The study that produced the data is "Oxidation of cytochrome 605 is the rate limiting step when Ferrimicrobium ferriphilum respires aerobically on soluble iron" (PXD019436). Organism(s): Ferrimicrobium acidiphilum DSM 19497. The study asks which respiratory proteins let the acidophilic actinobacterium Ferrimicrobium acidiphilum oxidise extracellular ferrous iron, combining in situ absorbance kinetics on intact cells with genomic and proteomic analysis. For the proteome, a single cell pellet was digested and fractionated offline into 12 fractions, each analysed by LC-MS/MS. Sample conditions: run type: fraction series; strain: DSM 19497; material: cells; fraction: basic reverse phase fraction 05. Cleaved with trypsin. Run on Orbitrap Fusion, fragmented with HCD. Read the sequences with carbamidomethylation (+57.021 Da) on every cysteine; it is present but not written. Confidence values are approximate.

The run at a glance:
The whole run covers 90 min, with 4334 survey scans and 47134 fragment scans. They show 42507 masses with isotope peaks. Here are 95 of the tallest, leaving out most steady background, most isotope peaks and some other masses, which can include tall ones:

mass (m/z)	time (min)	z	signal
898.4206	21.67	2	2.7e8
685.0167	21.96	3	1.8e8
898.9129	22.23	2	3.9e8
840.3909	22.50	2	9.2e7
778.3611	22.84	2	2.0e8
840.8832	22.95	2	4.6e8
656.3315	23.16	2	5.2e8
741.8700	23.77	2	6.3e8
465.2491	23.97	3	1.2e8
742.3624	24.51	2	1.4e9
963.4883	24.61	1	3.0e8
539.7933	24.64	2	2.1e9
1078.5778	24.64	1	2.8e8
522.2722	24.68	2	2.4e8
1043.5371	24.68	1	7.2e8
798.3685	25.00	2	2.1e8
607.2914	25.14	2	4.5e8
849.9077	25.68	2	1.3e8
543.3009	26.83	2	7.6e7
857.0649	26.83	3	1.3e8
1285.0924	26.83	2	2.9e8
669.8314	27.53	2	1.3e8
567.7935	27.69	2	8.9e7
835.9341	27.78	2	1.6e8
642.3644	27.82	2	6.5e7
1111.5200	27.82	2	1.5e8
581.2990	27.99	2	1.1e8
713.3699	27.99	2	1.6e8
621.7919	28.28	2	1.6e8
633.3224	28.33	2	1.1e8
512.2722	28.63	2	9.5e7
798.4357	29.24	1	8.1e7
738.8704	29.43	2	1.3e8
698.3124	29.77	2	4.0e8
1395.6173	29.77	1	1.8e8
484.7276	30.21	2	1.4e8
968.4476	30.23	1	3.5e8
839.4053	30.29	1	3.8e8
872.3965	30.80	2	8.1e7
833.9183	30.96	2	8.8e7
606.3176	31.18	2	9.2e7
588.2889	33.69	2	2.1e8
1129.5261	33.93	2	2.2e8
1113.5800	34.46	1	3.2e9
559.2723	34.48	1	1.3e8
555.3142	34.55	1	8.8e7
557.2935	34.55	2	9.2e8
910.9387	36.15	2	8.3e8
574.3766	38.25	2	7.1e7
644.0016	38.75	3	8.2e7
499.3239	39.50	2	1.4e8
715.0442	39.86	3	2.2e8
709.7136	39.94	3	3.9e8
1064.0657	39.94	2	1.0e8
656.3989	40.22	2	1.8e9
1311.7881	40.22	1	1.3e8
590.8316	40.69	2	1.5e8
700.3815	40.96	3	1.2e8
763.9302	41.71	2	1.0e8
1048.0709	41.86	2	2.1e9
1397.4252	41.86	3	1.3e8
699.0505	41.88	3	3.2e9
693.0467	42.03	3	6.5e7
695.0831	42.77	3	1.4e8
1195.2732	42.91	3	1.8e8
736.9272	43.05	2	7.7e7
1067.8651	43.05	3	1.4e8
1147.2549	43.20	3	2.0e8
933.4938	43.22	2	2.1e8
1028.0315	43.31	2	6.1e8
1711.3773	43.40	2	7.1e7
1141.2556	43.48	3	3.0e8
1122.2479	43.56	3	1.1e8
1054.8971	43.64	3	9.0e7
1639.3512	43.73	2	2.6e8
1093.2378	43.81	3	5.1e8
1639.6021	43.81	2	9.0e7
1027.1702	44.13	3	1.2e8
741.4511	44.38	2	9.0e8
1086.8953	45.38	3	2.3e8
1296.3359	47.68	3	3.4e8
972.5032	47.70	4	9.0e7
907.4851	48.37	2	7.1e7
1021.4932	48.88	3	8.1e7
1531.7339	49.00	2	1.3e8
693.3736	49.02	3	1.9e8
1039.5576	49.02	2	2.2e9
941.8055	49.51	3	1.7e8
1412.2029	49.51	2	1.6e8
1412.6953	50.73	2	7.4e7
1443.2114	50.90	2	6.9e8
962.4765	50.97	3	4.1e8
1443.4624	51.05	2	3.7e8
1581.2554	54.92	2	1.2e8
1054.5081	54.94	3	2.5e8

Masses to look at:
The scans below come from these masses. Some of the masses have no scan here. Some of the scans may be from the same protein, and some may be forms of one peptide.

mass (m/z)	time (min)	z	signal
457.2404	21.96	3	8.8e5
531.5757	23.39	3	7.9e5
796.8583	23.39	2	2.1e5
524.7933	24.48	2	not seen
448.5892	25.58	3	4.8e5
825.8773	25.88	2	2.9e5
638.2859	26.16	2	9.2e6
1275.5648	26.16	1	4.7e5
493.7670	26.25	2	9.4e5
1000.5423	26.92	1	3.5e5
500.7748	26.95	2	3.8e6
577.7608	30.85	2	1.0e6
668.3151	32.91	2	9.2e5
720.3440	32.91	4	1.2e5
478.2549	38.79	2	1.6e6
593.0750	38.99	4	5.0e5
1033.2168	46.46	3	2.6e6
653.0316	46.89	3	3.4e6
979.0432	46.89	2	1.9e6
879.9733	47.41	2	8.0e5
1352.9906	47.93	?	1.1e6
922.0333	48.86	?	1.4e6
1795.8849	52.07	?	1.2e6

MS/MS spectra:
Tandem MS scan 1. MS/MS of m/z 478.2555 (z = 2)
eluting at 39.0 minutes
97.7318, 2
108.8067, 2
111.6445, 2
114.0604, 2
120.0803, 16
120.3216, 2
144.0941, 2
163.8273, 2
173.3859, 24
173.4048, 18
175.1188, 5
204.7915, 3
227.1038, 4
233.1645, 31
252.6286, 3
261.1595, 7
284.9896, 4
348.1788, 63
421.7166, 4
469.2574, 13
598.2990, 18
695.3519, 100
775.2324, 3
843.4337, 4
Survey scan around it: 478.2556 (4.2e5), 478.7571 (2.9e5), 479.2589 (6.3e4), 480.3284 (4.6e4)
Explained peaks:
175.12: y1 +R
469.26: y3 +FF
598.30: y4 +E
695.35: y5 +P
348.18: y5(2+)
421.72: y6(2+) +F
261.16: b2 +IF
233.16: a2
227.10: int(PE)
120.08: immonium F
Best candidate: IFPEFFR
Probability: 99%

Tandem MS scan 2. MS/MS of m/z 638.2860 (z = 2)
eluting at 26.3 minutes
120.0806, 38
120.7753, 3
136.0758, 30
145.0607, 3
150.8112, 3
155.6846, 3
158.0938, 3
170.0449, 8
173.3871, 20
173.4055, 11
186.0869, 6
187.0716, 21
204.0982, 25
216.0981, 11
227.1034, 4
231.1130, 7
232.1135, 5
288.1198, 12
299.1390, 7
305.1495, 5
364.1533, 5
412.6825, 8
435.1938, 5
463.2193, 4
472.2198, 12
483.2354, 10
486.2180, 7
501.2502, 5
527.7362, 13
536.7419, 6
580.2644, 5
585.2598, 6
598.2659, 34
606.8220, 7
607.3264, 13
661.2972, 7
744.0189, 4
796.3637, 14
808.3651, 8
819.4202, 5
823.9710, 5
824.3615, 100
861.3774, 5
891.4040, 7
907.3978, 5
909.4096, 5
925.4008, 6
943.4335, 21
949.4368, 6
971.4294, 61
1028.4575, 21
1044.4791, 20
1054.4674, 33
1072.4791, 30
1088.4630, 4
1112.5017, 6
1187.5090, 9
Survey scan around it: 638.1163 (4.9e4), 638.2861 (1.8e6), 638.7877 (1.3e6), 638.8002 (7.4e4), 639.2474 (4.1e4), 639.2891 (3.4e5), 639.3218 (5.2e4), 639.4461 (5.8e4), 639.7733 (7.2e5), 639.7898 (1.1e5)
Explained peaks:
204.10: y2 +NA
305.15: y3 +T
949.44: y8
1112.50: y9 +Y
483.24: b3 +YYR
598.27: b4 +D
824.36: b6 +PE
412.68: b6(2+)
971.43: b7 +F
486.22: b7(2+)
1072.48: b8 +T
536.74: b8(2+)
186.09: y2-H2O
187.07: y2-NH3
288.12: y3-NH3
435.19: y4-NH3
1054.47: b8-H2O
527.74: b8-H2O(2+)
299.14: a2
796.36: a6
943.43: a7
1044.48: a8
216.10: int(TN)
227.10: int(PE)
120.08: immonium F
136.08: immonium Y
Best candidate: YYRDPEFTNA
Probability: 99%

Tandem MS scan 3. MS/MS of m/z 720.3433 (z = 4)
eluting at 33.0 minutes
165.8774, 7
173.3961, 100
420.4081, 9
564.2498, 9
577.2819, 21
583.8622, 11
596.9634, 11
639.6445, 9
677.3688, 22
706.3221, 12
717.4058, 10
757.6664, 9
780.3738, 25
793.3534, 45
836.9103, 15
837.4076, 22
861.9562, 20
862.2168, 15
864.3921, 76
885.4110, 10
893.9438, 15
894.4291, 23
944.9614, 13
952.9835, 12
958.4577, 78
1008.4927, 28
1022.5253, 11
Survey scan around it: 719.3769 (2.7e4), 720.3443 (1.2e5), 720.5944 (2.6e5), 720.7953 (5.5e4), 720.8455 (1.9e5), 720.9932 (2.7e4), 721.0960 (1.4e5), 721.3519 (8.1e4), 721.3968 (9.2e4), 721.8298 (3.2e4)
Explained peaks:
577.28: y4
706.32: y5 +E
793.35: y6 +S
864.39: y7 +A
780.37: b13(2+)
836.91: b14(2+) +L
893.94: b15(2+) +N
958.46: b16(2+) +E
837.41: b14(2+)+i
Best candidate: LEETELHQ[+0.9840]IHDVNLNEVASECIER
Probability: 45%
Other possibilities: LEETELHQIHDVN[+0.9840]LNEVASECIER 30%

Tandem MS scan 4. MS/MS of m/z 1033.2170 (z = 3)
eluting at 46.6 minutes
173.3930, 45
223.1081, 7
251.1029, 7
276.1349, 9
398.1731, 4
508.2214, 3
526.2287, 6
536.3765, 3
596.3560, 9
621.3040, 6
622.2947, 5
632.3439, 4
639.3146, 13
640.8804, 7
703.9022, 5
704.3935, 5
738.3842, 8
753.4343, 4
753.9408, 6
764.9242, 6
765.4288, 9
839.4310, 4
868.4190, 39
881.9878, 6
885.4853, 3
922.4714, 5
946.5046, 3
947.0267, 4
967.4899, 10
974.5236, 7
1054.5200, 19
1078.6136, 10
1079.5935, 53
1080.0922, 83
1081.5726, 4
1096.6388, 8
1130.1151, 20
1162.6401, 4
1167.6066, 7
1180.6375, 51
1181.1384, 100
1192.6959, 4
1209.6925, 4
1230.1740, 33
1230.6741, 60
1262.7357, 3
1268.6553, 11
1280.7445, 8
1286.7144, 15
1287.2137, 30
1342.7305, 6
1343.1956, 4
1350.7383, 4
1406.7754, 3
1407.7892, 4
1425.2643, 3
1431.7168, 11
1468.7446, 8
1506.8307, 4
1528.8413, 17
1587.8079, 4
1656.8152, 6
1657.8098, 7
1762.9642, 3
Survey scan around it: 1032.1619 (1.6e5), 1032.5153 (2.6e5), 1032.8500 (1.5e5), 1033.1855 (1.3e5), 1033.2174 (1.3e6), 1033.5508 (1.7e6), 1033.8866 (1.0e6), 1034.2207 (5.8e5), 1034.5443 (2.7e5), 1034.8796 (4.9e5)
Explained peaks:
632.34: y5
1528.84: y13
764.92: y13(2+)
1762.96: y15 +PH
881.99: y15(2+)
974.52: y18(2+) +GGA
1079.59: y20(2+) +PL
1130.12: y21(2+) +T
1180.64: y22(2+) +T
1230.17: y23(2+) +V
1286.71: y24(2+) +L
1350.74: y25(2+) +Q
251.10: b2 +SY
398.17: b3 +F
526.23: b4 +Q
639.31: b5 +L
738.38: b6 +V
839.43: b7 +T
508.22: b4-H2O
621.30: b5-H2O
622.29: b5-NH3
922.47: b8-H2O
223.11: a2
765.43: y13(2+)+i
1080.09: y20(2+)+i
1181.14: y22(2+)+i
1230.67: y23(2+)+i
1287.21: y24(2+)+i
Best candidate: SYFQLVTTPLGGAPHPPFIITVENITER
Probability: 90%

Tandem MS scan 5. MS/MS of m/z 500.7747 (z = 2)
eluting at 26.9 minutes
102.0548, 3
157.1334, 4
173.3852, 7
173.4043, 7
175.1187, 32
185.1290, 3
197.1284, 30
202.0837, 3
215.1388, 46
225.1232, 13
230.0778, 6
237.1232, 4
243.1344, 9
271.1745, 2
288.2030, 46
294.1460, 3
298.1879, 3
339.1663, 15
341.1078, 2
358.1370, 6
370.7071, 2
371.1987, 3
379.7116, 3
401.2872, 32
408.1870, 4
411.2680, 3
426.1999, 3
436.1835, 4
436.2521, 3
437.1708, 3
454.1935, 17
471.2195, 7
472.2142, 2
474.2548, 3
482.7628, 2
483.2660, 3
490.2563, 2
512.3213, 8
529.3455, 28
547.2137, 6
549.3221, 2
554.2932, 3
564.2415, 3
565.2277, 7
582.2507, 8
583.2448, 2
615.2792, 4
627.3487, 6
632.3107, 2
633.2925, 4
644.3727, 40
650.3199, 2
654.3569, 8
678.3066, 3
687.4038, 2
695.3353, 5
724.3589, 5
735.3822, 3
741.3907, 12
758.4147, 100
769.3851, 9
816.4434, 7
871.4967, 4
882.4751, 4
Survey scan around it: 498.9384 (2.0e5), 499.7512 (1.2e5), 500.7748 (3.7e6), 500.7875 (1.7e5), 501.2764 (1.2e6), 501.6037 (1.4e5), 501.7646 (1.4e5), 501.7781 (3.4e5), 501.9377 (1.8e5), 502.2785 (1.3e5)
Explained peaks:
175.12: y1 +R
288.20: y2 +L
401.29: y3 +I
529.35: y4 +Q
644.37: y5 +D
758.41: y6 +N
379.71: y6(2+)
871.50: y7 +L
436.25: y7(2+)
243.13: b2 +EL
271.17: y2-NH3
512.32: y4-NH3
627.35: y5-NH3
741.39: y6-NH3
370.71: y6-H2O(2+)
371.20: y6-NH3(2+)
225.12: b2-H2O
339.17: b3-H2O
454.19: b4-H2O
582.25: b5-H2O
695.34: b6-H2O
102.05: a1
215.14: a2
202.08: int(ND-CO)
230.08: int(ND)
358.14: int(NDQ)
471.22: int(LNDQ)
Best candidate: ELNDQILR
Probability: 99%

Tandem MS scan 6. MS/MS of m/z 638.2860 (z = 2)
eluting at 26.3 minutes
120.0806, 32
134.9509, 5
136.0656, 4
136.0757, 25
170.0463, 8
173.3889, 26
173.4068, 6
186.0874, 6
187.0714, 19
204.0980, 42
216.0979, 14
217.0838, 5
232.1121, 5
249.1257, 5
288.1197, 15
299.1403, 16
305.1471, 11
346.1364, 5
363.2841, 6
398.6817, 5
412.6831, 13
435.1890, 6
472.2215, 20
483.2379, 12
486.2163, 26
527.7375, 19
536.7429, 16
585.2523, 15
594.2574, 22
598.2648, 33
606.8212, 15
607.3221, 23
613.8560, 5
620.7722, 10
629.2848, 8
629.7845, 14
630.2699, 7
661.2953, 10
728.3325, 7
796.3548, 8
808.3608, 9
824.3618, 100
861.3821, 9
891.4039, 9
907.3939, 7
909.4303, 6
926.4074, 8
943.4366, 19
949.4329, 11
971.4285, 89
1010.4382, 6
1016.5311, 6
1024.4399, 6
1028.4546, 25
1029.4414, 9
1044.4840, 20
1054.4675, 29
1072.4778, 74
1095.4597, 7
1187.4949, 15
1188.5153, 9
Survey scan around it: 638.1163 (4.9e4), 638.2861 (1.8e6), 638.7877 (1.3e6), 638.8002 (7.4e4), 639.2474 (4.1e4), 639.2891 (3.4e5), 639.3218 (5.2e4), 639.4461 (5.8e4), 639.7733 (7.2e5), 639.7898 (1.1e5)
Same precursor as scan 2 and at about the same time. The peaks in common include that scan's b6(2+), b7, b7(2+), b8, b8(2+), y2, y3 and y8.
Explained peaks:
204.10: y2 +NA
305.15: y3 +T
949.43: y8
483.24: b3 +YYR
598.26: b4 +D
824.36: b6 +PE
412.68: b6(2+)
971.43: b7 +F
486.22: b7(2+)
1072.48: b8 +T
536.74: b8(2+)
186.09: y2-H2O
187.07: y2-NH3
288.12: y3-NH3
435.19: y4-NH3
1054.47: b8-H2O
527.74: b8-H2O(2+)
585.25: b9-NH3(2+)
299.14: a2
943.44: a7
1044.48: a8
629.28: prec-H2O(2+)
216.10: int(TN)
249.13: int(FT)
120.08: immonium F
136.08: immonium Y
Best candidate: YYRDPEFTNA
Probability: 99%

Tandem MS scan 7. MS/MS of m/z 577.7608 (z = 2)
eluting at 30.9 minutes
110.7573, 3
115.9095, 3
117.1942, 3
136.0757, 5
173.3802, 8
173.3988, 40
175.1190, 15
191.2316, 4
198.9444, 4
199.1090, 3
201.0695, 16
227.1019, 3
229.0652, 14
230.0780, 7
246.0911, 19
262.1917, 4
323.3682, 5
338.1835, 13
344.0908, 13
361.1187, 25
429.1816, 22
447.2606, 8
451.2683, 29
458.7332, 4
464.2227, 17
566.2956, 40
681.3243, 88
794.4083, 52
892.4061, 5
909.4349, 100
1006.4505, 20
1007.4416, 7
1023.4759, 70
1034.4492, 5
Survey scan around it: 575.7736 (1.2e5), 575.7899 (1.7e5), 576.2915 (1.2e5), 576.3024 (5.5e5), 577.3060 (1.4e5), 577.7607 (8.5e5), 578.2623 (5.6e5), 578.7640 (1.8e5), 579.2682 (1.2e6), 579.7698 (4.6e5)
Explained peaks:
175.12: y1 +R
338.18: y2 +Y
451.27: y3 +L
566.30: y4 +D
681.32: y5 +D
794.41: y6 +L
909.43: y7 +D
1023.48: y8 +N
246.09: b2 +MN
361.12: b3 +D
892.41: y7-NH3
1006.45: y8-NH3
229.07: b2-NH3
344.09: b3-NH3
230.08: int(ND)
136.08: immonium Y
Best candidate: MNDLDDLYR
Probability: 99%

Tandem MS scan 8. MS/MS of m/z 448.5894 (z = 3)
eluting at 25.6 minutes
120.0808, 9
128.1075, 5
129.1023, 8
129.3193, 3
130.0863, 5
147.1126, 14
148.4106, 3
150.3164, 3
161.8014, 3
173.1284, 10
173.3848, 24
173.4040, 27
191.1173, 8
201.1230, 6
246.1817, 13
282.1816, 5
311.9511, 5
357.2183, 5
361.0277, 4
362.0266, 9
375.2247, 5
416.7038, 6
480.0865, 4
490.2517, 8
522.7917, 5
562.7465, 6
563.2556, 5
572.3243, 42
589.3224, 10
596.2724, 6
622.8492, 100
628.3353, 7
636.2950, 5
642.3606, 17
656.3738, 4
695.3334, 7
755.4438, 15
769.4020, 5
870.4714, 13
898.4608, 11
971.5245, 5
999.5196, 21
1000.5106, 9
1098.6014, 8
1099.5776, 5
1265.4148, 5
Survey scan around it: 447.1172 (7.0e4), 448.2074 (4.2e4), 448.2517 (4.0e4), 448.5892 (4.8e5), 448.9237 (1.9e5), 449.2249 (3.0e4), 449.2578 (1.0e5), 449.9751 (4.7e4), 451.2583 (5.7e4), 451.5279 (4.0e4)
Explained peaks:
147.11: y1 +K
246.18: y2 +V
375.22: y3 +E
490.25: y4 +D
589.32: y5 +V
522.79: y9(2+)
572.32: y10(2+) +V
622.85: y11(2+) +T
201.12: b2 +VT
642.36: b6
755.44: b7 +I
129.10: y1-H2O
130.09: y1-NH3
357.22: y3-H2O
282.18: b3-H2O
173.13: a2
Best candidate: VTVRGEIVDEVK
Probability: 99%

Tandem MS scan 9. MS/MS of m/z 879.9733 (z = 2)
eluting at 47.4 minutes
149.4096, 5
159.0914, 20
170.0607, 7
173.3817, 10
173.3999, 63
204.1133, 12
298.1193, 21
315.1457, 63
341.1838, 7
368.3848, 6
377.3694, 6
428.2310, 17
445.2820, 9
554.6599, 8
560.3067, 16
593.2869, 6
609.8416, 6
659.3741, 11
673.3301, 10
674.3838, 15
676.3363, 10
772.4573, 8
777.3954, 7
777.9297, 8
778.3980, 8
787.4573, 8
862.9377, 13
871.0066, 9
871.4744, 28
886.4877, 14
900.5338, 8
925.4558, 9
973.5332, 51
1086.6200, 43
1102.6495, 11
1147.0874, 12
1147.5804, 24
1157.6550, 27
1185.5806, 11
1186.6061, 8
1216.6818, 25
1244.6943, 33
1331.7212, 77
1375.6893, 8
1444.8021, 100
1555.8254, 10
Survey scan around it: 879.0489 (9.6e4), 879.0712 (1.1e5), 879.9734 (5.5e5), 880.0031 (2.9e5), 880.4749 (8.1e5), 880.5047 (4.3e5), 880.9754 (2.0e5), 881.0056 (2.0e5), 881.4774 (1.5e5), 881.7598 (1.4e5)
Explained peaks:
445.28: y4
560.31: y5 +D
659.37: y6 +V
772.46: y7 +L
973.53: y9 +SN
1086.62: y10 +L
1157.66: y11 +A
1244.69: y12 +S
1331.72: y13 +S
1444.80: y14 +L
315.15: b2 +WQ
428.23: b3 +L
673.33: b6 +SSA
1555.83: y15-NH3
777.93: y15-H2O(2+)
298.12: b2-NH3
159.09: immonium W
Best candidate: WQLSSALSNLVDNAIK
Probability: 99%

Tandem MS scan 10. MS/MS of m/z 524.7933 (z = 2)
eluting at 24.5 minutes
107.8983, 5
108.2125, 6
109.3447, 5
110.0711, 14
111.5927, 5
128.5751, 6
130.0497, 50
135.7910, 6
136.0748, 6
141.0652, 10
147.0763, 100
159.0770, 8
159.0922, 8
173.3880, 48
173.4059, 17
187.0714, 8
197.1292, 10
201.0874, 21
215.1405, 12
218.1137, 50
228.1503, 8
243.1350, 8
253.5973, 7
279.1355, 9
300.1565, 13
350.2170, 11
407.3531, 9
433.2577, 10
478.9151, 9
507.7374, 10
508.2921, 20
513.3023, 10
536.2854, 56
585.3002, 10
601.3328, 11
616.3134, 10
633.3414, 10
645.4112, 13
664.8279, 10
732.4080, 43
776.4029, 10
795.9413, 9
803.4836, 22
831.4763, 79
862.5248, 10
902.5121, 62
Explained peaks:
147.08: y1 +Q
218.11: y2 +A
513.30: y5 +PVV
862.52: y8 +IVH
187.07: b2 +GE
300.16: b3 +I
536.29: b5 +VH
633.34: b6 +P
732.41: b7 +V
831.48: b8 +V
902.51: b9 +A
130.05: y1-NH3
201.09: y2-NH3
159.08: a2
508.29: a5
803.48: a8
197.13: int(PV)
215.14: int(EI-CO)
243.14: int(EI)
350.22: int(IVH)
433.26: int(VHPV)
110.07: immonium H
Best candidate: GEIVHPVVAQ
Probability: 99%

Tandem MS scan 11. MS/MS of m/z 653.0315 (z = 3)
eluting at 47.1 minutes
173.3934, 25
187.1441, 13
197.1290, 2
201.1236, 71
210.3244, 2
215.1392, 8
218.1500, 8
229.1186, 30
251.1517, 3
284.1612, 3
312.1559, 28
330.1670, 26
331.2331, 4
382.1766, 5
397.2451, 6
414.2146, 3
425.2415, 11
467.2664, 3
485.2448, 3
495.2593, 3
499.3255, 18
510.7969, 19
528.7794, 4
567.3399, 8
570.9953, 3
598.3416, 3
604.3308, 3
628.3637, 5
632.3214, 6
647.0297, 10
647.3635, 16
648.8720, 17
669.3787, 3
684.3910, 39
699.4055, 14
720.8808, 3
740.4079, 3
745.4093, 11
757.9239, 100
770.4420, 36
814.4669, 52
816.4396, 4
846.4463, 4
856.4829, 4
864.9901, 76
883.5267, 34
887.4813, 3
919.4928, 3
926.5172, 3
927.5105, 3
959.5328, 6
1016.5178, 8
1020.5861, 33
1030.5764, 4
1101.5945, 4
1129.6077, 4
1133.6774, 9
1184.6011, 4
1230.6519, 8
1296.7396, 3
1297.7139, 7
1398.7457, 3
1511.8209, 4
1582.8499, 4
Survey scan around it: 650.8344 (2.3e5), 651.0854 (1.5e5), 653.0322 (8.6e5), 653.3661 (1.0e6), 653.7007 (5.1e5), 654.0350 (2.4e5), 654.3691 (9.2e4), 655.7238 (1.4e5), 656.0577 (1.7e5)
Explained peaks:
218.15: y2 +AK
331.23: y3 +L
499.33: y5 +PA
628.36: y6 +E
699.41: y7 +A
770.44: y8 +A
883.53: y9 +L
1020.59: y10 +H
510.80: y10(2+)
1133.68: y11 +L
567.34: y11(2+)
1296.74: y12 +Y
648.87: y12(2+)
684.39: y13(2+) +A
757.92: y14(2+) +F
814.47: y15(2+) +L
864.99: y16(2+) +T
229.12: b2 +DL
330.17: b3 +T
856.48: y16-NH3(2+)
312.16: b3-H2O
425.24: b4-H2O
919.49: b8-H2O
528.78: b9-H2O(2+)
720.88: b13-H2O(2+)
201.12: a2
647.03: prec-H2O(3+)
647.36: prec-NH3(3+)
187.14: int(LT-CO)
197.13: int(LT-H2O)
215.14: int(LT)
251.15: int(LH)
382.18: int(FAY)
414.21: int(YLH)
495.26: int(LFAY)
Best candidate: DLTLFAYLHLAAEPALAK
Probability: 99%

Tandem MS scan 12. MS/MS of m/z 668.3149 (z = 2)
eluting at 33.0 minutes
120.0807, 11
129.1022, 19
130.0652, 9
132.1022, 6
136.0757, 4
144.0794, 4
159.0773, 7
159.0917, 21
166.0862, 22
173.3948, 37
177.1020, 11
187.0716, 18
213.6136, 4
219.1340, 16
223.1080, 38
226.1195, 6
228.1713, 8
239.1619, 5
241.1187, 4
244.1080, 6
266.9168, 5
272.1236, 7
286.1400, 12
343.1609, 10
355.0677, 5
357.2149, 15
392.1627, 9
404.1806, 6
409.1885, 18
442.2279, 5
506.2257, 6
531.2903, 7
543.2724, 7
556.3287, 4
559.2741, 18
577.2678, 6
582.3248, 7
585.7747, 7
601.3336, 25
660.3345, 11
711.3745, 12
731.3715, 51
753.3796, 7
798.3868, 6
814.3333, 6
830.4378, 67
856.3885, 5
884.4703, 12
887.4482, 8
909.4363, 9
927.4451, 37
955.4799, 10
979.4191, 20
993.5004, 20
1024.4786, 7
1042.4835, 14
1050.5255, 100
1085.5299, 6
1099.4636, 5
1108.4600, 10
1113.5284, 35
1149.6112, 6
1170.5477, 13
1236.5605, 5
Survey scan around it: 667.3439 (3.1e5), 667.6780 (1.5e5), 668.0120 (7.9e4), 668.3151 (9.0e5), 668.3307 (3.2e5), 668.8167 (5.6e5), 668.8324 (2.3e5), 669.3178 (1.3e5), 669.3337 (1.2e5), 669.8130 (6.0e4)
Explained peaks:
166.09: y1 +F
223.11: y2 +G
409.19: y3 +W
979.42: y8
1108.46: y9 +E
1236.56: y10 +K
228.17: b2 +VK
357.21: b3 +E
582.32: b5 +PQ
711.37: b6 +E
927.45: b8 +SE
1113.53: b9 +W
1170.55: b10 +G
585.77: b10(2+)
909.44: b8-H2O
577.27: b10-NH3(2+)
1085.53: a9
120.08: immonium F
159.09: immonium W
Best candidate: VKEPQESEWGF
Probability: 99%

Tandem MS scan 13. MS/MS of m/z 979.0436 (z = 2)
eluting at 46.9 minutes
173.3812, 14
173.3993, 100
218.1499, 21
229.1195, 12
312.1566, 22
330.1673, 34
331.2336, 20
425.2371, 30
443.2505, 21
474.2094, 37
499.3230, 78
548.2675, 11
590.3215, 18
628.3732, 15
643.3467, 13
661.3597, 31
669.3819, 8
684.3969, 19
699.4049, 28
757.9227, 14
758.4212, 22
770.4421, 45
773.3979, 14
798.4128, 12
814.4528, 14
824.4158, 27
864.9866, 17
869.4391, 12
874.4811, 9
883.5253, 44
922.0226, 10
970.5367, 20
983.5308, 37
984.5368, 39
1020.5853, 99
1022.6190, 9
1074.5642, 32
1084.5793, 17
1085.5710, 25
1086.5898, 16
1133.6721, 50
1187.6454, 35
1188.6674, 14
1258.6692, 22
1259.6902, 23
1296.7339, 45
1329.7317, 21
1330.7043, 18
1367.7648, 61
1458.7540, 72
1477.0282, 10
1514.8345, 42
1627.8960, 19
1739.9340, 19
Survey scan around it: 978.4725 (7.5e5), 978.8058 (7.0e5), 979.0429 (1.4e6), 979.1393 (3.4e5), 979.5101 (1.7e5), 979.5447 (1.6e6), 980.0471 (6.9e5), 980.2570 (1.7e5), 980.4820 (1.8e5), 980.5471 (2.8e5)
The same neutral mass as scan 11, at another charge and at about the same time. Recurring here: that scan's y9, y10, y11, y12, y13(2+), y14(2+), y15(2+) and y16(2+).
Explained peaks:
218.15: y2 +AK
331.23: y3 +L
499.32: y5 +PA
628.37: y6 +E
699.40: y7 +A
770.44: y8 +A
883.53: y9 +L
1020.59: y10 +H
1133.67: y11 +L
1296.73: y12 +Y
1367.76: y13 +A
684.40: y13(2+)
1514.83: y14 +F
757.92: y14(2+)
1627.90: y15 +L
814.45: y15(2+)
864.99: y16(2+) +T
229.12: b2 +DL
330.17: b3 +T
443.25: b4 +L
590.32: b5 +F
661.36: b6 +A
824.42: b7 +Y
1074.56: b9 +LH
1187.65: b10 +L
1258.67: b11 +A
1329.73: b12 +A
1458.75: b13 +E
1739.93: b16 +PAL
312.16: b3-H2O
425.24: b4-H2O
643.35: b6-H2O
970.54: prec-NH3(2+)
758.42: y14(2+)+i
Best candidate: DLTLFAYLHLAAEPALAK
Probability: 99%

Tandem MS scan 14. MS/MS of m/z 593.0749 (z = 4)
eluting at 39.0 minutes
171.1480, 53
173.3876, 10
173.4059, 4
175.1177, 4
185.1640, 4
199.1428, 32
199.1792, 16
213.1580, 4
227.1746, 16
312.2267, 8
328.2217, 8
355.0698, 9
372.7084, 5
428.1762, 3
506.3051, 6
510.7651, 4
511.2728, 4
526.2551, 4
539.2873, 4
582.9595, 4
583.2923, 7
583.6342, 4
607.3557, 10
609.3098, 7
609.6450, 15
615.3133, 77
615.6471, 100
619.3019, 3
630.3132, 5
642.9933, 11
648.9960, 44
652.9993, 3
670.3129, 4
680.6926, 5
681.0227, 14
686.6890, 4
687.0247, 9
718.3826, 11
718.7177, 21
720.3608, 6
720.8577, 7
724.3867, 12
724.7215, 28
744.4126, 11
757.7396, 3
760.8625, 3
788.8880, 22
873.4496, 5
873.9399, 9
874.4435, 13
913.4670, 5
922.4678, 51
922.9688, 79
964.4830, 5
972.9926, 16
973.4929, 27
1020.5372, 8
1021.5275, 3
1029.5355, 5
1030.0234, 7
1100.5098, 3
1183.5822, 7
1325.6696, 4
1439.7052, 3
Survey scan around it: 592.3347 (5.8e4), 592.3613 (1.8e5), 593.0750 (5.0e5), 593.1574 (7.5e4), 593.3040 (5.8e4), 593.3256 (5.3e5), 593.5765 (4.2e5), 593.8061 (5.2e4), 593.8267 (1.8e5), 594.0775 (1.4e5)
Explained peaks:
175.12: y1 +R
506.31: y4 +FLA
607.36: y5 +T
744.41: y6 +H
372.71: y6(2+)
873.45: y7 +E
1020.54: y8 +F
510.77: y8(2+)
1183.58: y9 +Y
1325.67: y11 +AA
1439.71: y12 +N
720.36: y12(2+)
788.89: y13(2+) +H
526.26: y13(3+)
873.94: y15(2+) +GI
582.96: y15(3+)
922.47: y16(2+) +P
615.31: y16(3+)
972.99: y17(2+) +T
649.00: y17(3+)
1029.54: y18(2+) +L
686.69: y18(3+)
724.39: y19(3+) +L
199.14: b2 +VV
312.23: b3 +L
583.29: y9-H2O(2+)
619.30: y10-NH3(2+)
913.47: y16-H2O(2+)
964.48: y17-NH3(2+)
171.15: a2
185.16: int(VL-CO)
199.18: int(LL-CO)
213.16: int(VL)
227.17: int(LL)
328.22: int(LLT)
615.65: y16(3+)+i
687.02: y18(3+)+i
720.86: y12(2+)+i
724.72: y19(3+)+i
874.44: y15(2+)+i
922.97: y16(2+)+i
973.49: y17(2+)+i
Best candidate: VVLLTPGIHNAAYFEHTFLAR
Probability: 99%

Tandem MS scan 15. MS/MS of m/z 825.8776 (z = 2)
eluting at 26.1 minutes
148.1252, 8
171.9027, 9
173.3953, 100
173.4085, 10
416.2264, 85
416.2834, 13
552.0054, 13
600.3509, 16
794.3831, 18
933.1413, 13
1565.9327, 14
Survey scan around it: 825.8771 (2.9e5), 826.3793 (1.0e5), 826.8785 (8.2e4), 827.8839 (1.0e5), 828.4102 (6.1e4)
Explained peaks:
416.23: y4
600.35: y6 +AI
Best candidate: TGM[+15.9949]GPDEM[+15.9949]TVAIPGSR
Probability: 60%

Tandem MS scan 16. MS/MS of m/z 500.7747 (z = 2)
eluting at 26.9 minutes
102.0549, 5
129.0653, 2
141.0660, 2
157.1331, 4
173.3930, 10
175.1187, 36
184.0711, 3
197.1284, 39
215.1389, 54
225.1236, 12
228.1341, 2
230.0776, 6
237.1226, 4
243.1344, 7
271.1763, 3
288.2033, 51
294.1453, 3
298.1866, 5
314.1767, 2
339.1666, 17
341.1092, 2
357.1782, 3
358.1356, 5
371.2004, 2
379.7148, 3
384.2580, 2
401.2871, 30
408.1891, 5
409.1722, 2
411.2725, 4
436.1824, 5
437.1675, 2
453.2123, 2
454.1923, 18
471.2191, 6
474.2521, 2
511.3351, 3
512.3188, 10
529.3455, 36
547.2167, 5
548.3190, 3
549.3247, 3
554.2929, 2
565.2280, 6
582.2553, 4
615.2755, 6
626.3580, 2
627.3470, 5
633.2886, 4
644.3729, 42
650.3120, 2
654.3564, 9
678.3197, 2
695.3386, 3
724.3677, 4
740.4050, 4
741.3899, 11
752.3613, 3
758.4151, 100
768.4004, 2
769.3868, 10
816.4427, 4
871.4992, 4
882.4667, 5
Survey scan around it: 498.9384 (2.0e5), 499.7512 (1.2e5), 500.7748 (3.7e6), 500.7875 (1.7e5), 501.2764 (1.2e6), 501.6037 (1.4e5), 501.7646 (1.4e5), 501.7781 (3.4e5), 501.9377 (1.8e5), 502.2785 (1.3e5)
The same precursor as scan 5 and at about the same time. Recurring here: scan 5's y1, y2, y3, y4, y5, y6, y6(2+) and y7.
Explained peaks:
175.12: y1 +R
288.20: y2 +L
401.29: y3 +I
529.35: y4 +Q
644.37: y5 +D
758.42: y6 +N
379.71: y6(2+)
871.50: y7 +L
243.13: b2 +EL
357.18: b3 +N
271.18: y2-NH3
384.26: y3-NH3
511.34: y4-H2O
512.32: y4-NH3
626.36: y5-H2O
627.35: y5-NH3
314.18: y5-NH3(2+)
740.41: y6-H2O
741.39: y6-NH3
371.20: y6-NH3(2+)
225.12: b2-H2O
339.17: b3-H2O
454.19: b4-H2O
582.26: b5-H2O
695.34: b6-H2O
102.05: a1
215.14: a2
228.13: int(LN)
230.08: int(ND)
358.14: int(NDQ)
471.22: int(LNDQ)
Best candidate: ELNDQILR
Probability: 99%

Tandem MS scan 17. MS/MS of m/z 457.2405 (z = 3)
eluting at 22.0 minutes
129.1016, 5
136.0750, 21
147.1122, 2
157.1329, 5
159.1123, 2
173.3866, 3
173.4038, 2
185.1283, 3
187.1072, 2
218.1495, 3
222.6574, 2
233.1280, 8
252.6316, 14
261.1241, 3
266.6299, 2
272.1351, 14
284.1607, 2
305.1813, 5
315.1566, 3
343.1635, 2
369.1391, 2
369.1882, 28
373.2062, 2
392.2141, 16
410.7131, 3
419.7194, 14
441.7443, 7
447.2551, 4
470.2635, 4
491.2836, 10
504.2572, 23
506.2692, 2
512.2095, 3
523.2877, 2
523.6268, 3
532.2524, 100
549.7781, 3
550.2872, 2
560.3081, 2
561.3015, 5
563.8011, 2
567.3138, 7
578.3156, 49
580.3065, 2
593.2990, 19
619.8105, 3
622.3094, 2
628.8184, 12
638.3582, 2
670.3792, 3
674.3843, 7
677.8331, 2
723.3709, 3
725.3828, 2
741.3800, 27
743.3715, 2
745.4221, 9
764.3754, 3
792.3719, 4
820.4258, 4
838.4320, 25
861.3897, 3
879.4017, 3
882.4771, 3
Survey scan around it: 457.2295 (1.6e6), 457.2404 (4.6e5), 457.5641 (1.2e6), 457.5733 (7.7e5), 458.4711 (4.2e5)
Explained peaks:
561.30: y5
674.38: y6 +I
745.42: y7 +A
882.48: y8 +H
441.74: y8(2+)
506.27: y9(2+) +E
549.78: y10(2+) +S
593.30: y11(2+) +S
628.82: y12(2+) +A
185.13: b2 +LA
619.81: y12-H2O(2+)
157.13: a2
Best candidate: LASSEHAISEAVR
Probability: 90%

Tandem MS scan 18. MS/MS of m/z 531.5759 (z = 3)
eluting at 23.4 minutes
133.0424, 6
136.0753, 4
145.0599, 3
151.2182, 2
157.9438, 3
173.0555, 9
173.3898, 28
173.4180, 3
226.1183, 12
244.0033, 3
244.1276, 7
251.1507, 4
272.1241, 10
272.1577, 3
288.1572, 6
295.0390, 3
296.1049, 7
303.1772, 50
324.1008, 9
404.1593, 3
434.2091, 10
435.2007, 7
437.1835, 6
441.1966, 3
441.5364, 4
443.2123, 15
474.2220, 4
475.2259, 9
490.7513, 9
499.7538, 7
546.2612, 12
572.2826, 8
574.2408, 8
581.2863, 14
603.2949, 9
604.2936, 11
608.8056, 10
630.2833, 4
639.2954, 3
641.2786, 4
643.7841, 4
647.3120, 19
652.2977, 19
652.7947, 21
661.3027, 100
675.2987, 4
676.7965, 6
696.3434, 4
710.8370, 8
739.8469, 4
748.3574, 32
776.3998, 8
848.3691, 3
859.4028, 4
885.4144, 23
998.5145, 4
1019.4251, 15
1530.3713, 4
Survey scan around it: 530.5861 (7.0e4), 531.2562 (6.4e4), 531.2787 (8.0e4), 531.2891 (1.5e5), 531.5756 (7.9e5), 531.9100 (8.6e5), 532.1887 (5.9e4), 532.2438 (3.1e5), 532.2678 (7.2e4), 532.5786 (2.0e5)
Explained peaks:
303.18: y2 +QR
475.23: y4 +GD
546.26: y5 +A
647.31: y6 +T
748.36: y7 +T
885.41: y8 +H
443.21: y8(2+)
499.75: y9(2+) +L
581.29: y10(2+) +Y
661.30: y11(2+) +C
710.84: y12(2+) +V
173.06: b2 +DG
272.12: b3 +V
630.28: y6-NH3
434.21: y8-H2O(2+)
490.75: y9-H2O(2+)
572.28: y10-H2O(2+)
652.30: y11-H2O(2+)
145.06: a2
244.13: a3
251.15: int(LH)
296.10: int(CY-CO)
324.10: int(CY)
437.18: int(CYL)
574.24: int(CYLH)
133.04: immonium C(cam)
136.08: immonium Y
652.79: y11-H2O(2+)+i
Best candidate: DGVCYLHTTAGDQR
Probability: 99%

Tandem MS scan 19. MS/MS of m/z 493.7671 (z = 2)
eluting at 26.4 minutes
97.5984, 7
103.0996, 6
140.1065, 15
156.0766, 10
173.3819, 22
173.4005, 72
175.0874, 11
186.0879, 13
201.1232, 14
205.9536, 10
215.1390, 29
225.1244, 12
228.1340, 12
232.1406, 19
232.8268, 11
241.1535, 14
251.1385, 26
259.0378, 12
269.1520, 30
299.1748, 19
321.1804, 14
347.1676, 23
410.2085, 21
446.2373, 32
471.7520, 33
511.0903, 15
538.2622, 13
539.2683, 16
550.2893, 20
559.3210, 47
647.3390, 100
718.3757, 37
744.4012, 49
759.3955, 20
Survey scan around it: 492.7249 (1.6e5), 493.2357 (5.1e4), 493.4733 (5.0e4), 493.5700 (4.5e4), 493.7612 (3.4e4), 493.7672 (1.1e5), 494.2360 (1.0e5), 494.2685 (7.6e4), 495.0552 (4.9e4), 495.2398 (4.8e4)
Explained peaks:
232.14: y2 +GR
347.17: y3 +D
446.24: y4 +V
559.32: y5 +L
744.40: y7 +GQ
225.12: b2-H2O
410.21: b4-H2O
215.14: a2
Best candidate: ELGQLVDGR
Probability: 99%

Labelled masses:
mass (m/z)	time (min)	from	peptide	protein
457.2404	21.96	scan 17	LASSEHAISEAVR	ald
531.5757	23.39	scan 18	DGVCYLHTTAGDQR	Circularly permuted ATP-grasp type 2 domain-containing protein (A0A0D8FZ02)
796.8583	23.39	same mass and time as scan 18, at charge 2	DGVCYLHTTAGDQR	Circularly permuted ATP-grasp type 2 domain-containing protein (A0A0D8FZ02)
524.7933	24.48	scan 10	GEIVHPVVAQ	ald
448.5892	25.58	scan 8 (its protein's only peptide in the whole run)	VTVRGEIVDEVK	rplU (rests on one peptide)
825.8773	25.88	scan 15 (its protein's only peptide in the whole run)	TGM[+15.9949]GPDEM[+15.9949]TVAIPGSR (uncertain)	Uncharacterized protein (A0A0D8FTN6), if the peptide is right (rests on one peptide)
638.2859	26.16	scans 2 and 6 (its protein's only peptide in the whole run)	YYRDPEFTNA	Uncharacterized protein (A0A0D8FZ10) (rests on one peptide)
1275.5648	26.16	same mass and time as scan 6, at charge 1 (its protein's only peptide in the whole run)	YYRDPEFTNA	Uncharacterized protein (A0A0D8FZ10) (rests on one peptide)
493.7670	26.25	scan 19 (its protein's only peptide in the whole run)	ELGQLVDGR	2-succinyl-6-hydroxy-2, 4-cyclohexadiene-1-carboxylate synthase (A0A0D8FQI3) (rests on one peptide)
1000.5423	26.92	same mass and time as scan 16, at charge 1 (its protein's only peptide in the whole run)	ELNDQILR	birA (rests on one peptide)
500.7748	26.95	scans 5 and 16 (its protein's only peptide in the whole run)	ELNDQILR	birA (rests on one peptide)
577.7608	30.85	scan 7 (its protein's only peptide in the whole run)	MNDLDDLYR	sufU (rests on one peptide)
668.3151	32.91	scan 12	VKEPQESEWGF	ald
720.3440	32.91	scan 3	LEETELHQ[+0.9840]IHDVNLNEVASECIER (only a guess)	senX3, if the peptide is right
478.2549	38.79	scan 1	IFPEFFR	Circularly permuted ATP-grasp type 2 domain-containing protein (A0A0D8FZ02)
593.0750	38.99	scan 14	VVLLTPGIHNAAYFEHTFLAR	Circularly permuted ATP-grasp type 2 domain-containing protein (A0A0D8FZ02)
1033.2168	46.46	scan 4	SYFQLVTTPLGGAPHPPFIITVENITER	senX3
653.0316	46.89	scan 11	DLTLFAYLHLAAEPALAK	ald
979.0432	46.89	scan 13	DLTLFAYLHLAAEPALAK	ald
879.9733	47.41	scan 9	WQLSSALSNLVDNAIK	senX3
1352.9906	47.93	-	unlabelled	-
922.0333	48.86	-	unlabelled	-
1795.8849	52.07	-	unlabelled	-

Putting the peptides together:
- Scans 1, 14 and 18: 3 peptides of Circularly permuted ATP-grasp type 2 domain-containing protein (FEAC_01590, A0A0D8FZ02). These scans cover residues 185-191, 223-243 and 259-272 of its 515 residues.
- Scans 4 and 9: 2 peptides of Sensor-like histidine kinase SenX3 (senX3, A0A0D8FR34). These scans cover residues 84-111 and 230-245 of its 340 residues. Scan 3 may belong here too.
- Scans 10, 11, 12, 13 and 17: 4 peptides of Alanine dehydrogenase 1 (ald, A0A0D8FYF4). These scans cover residues 75-85, 89-106, 214-226 and 338-347 of its 351 residues.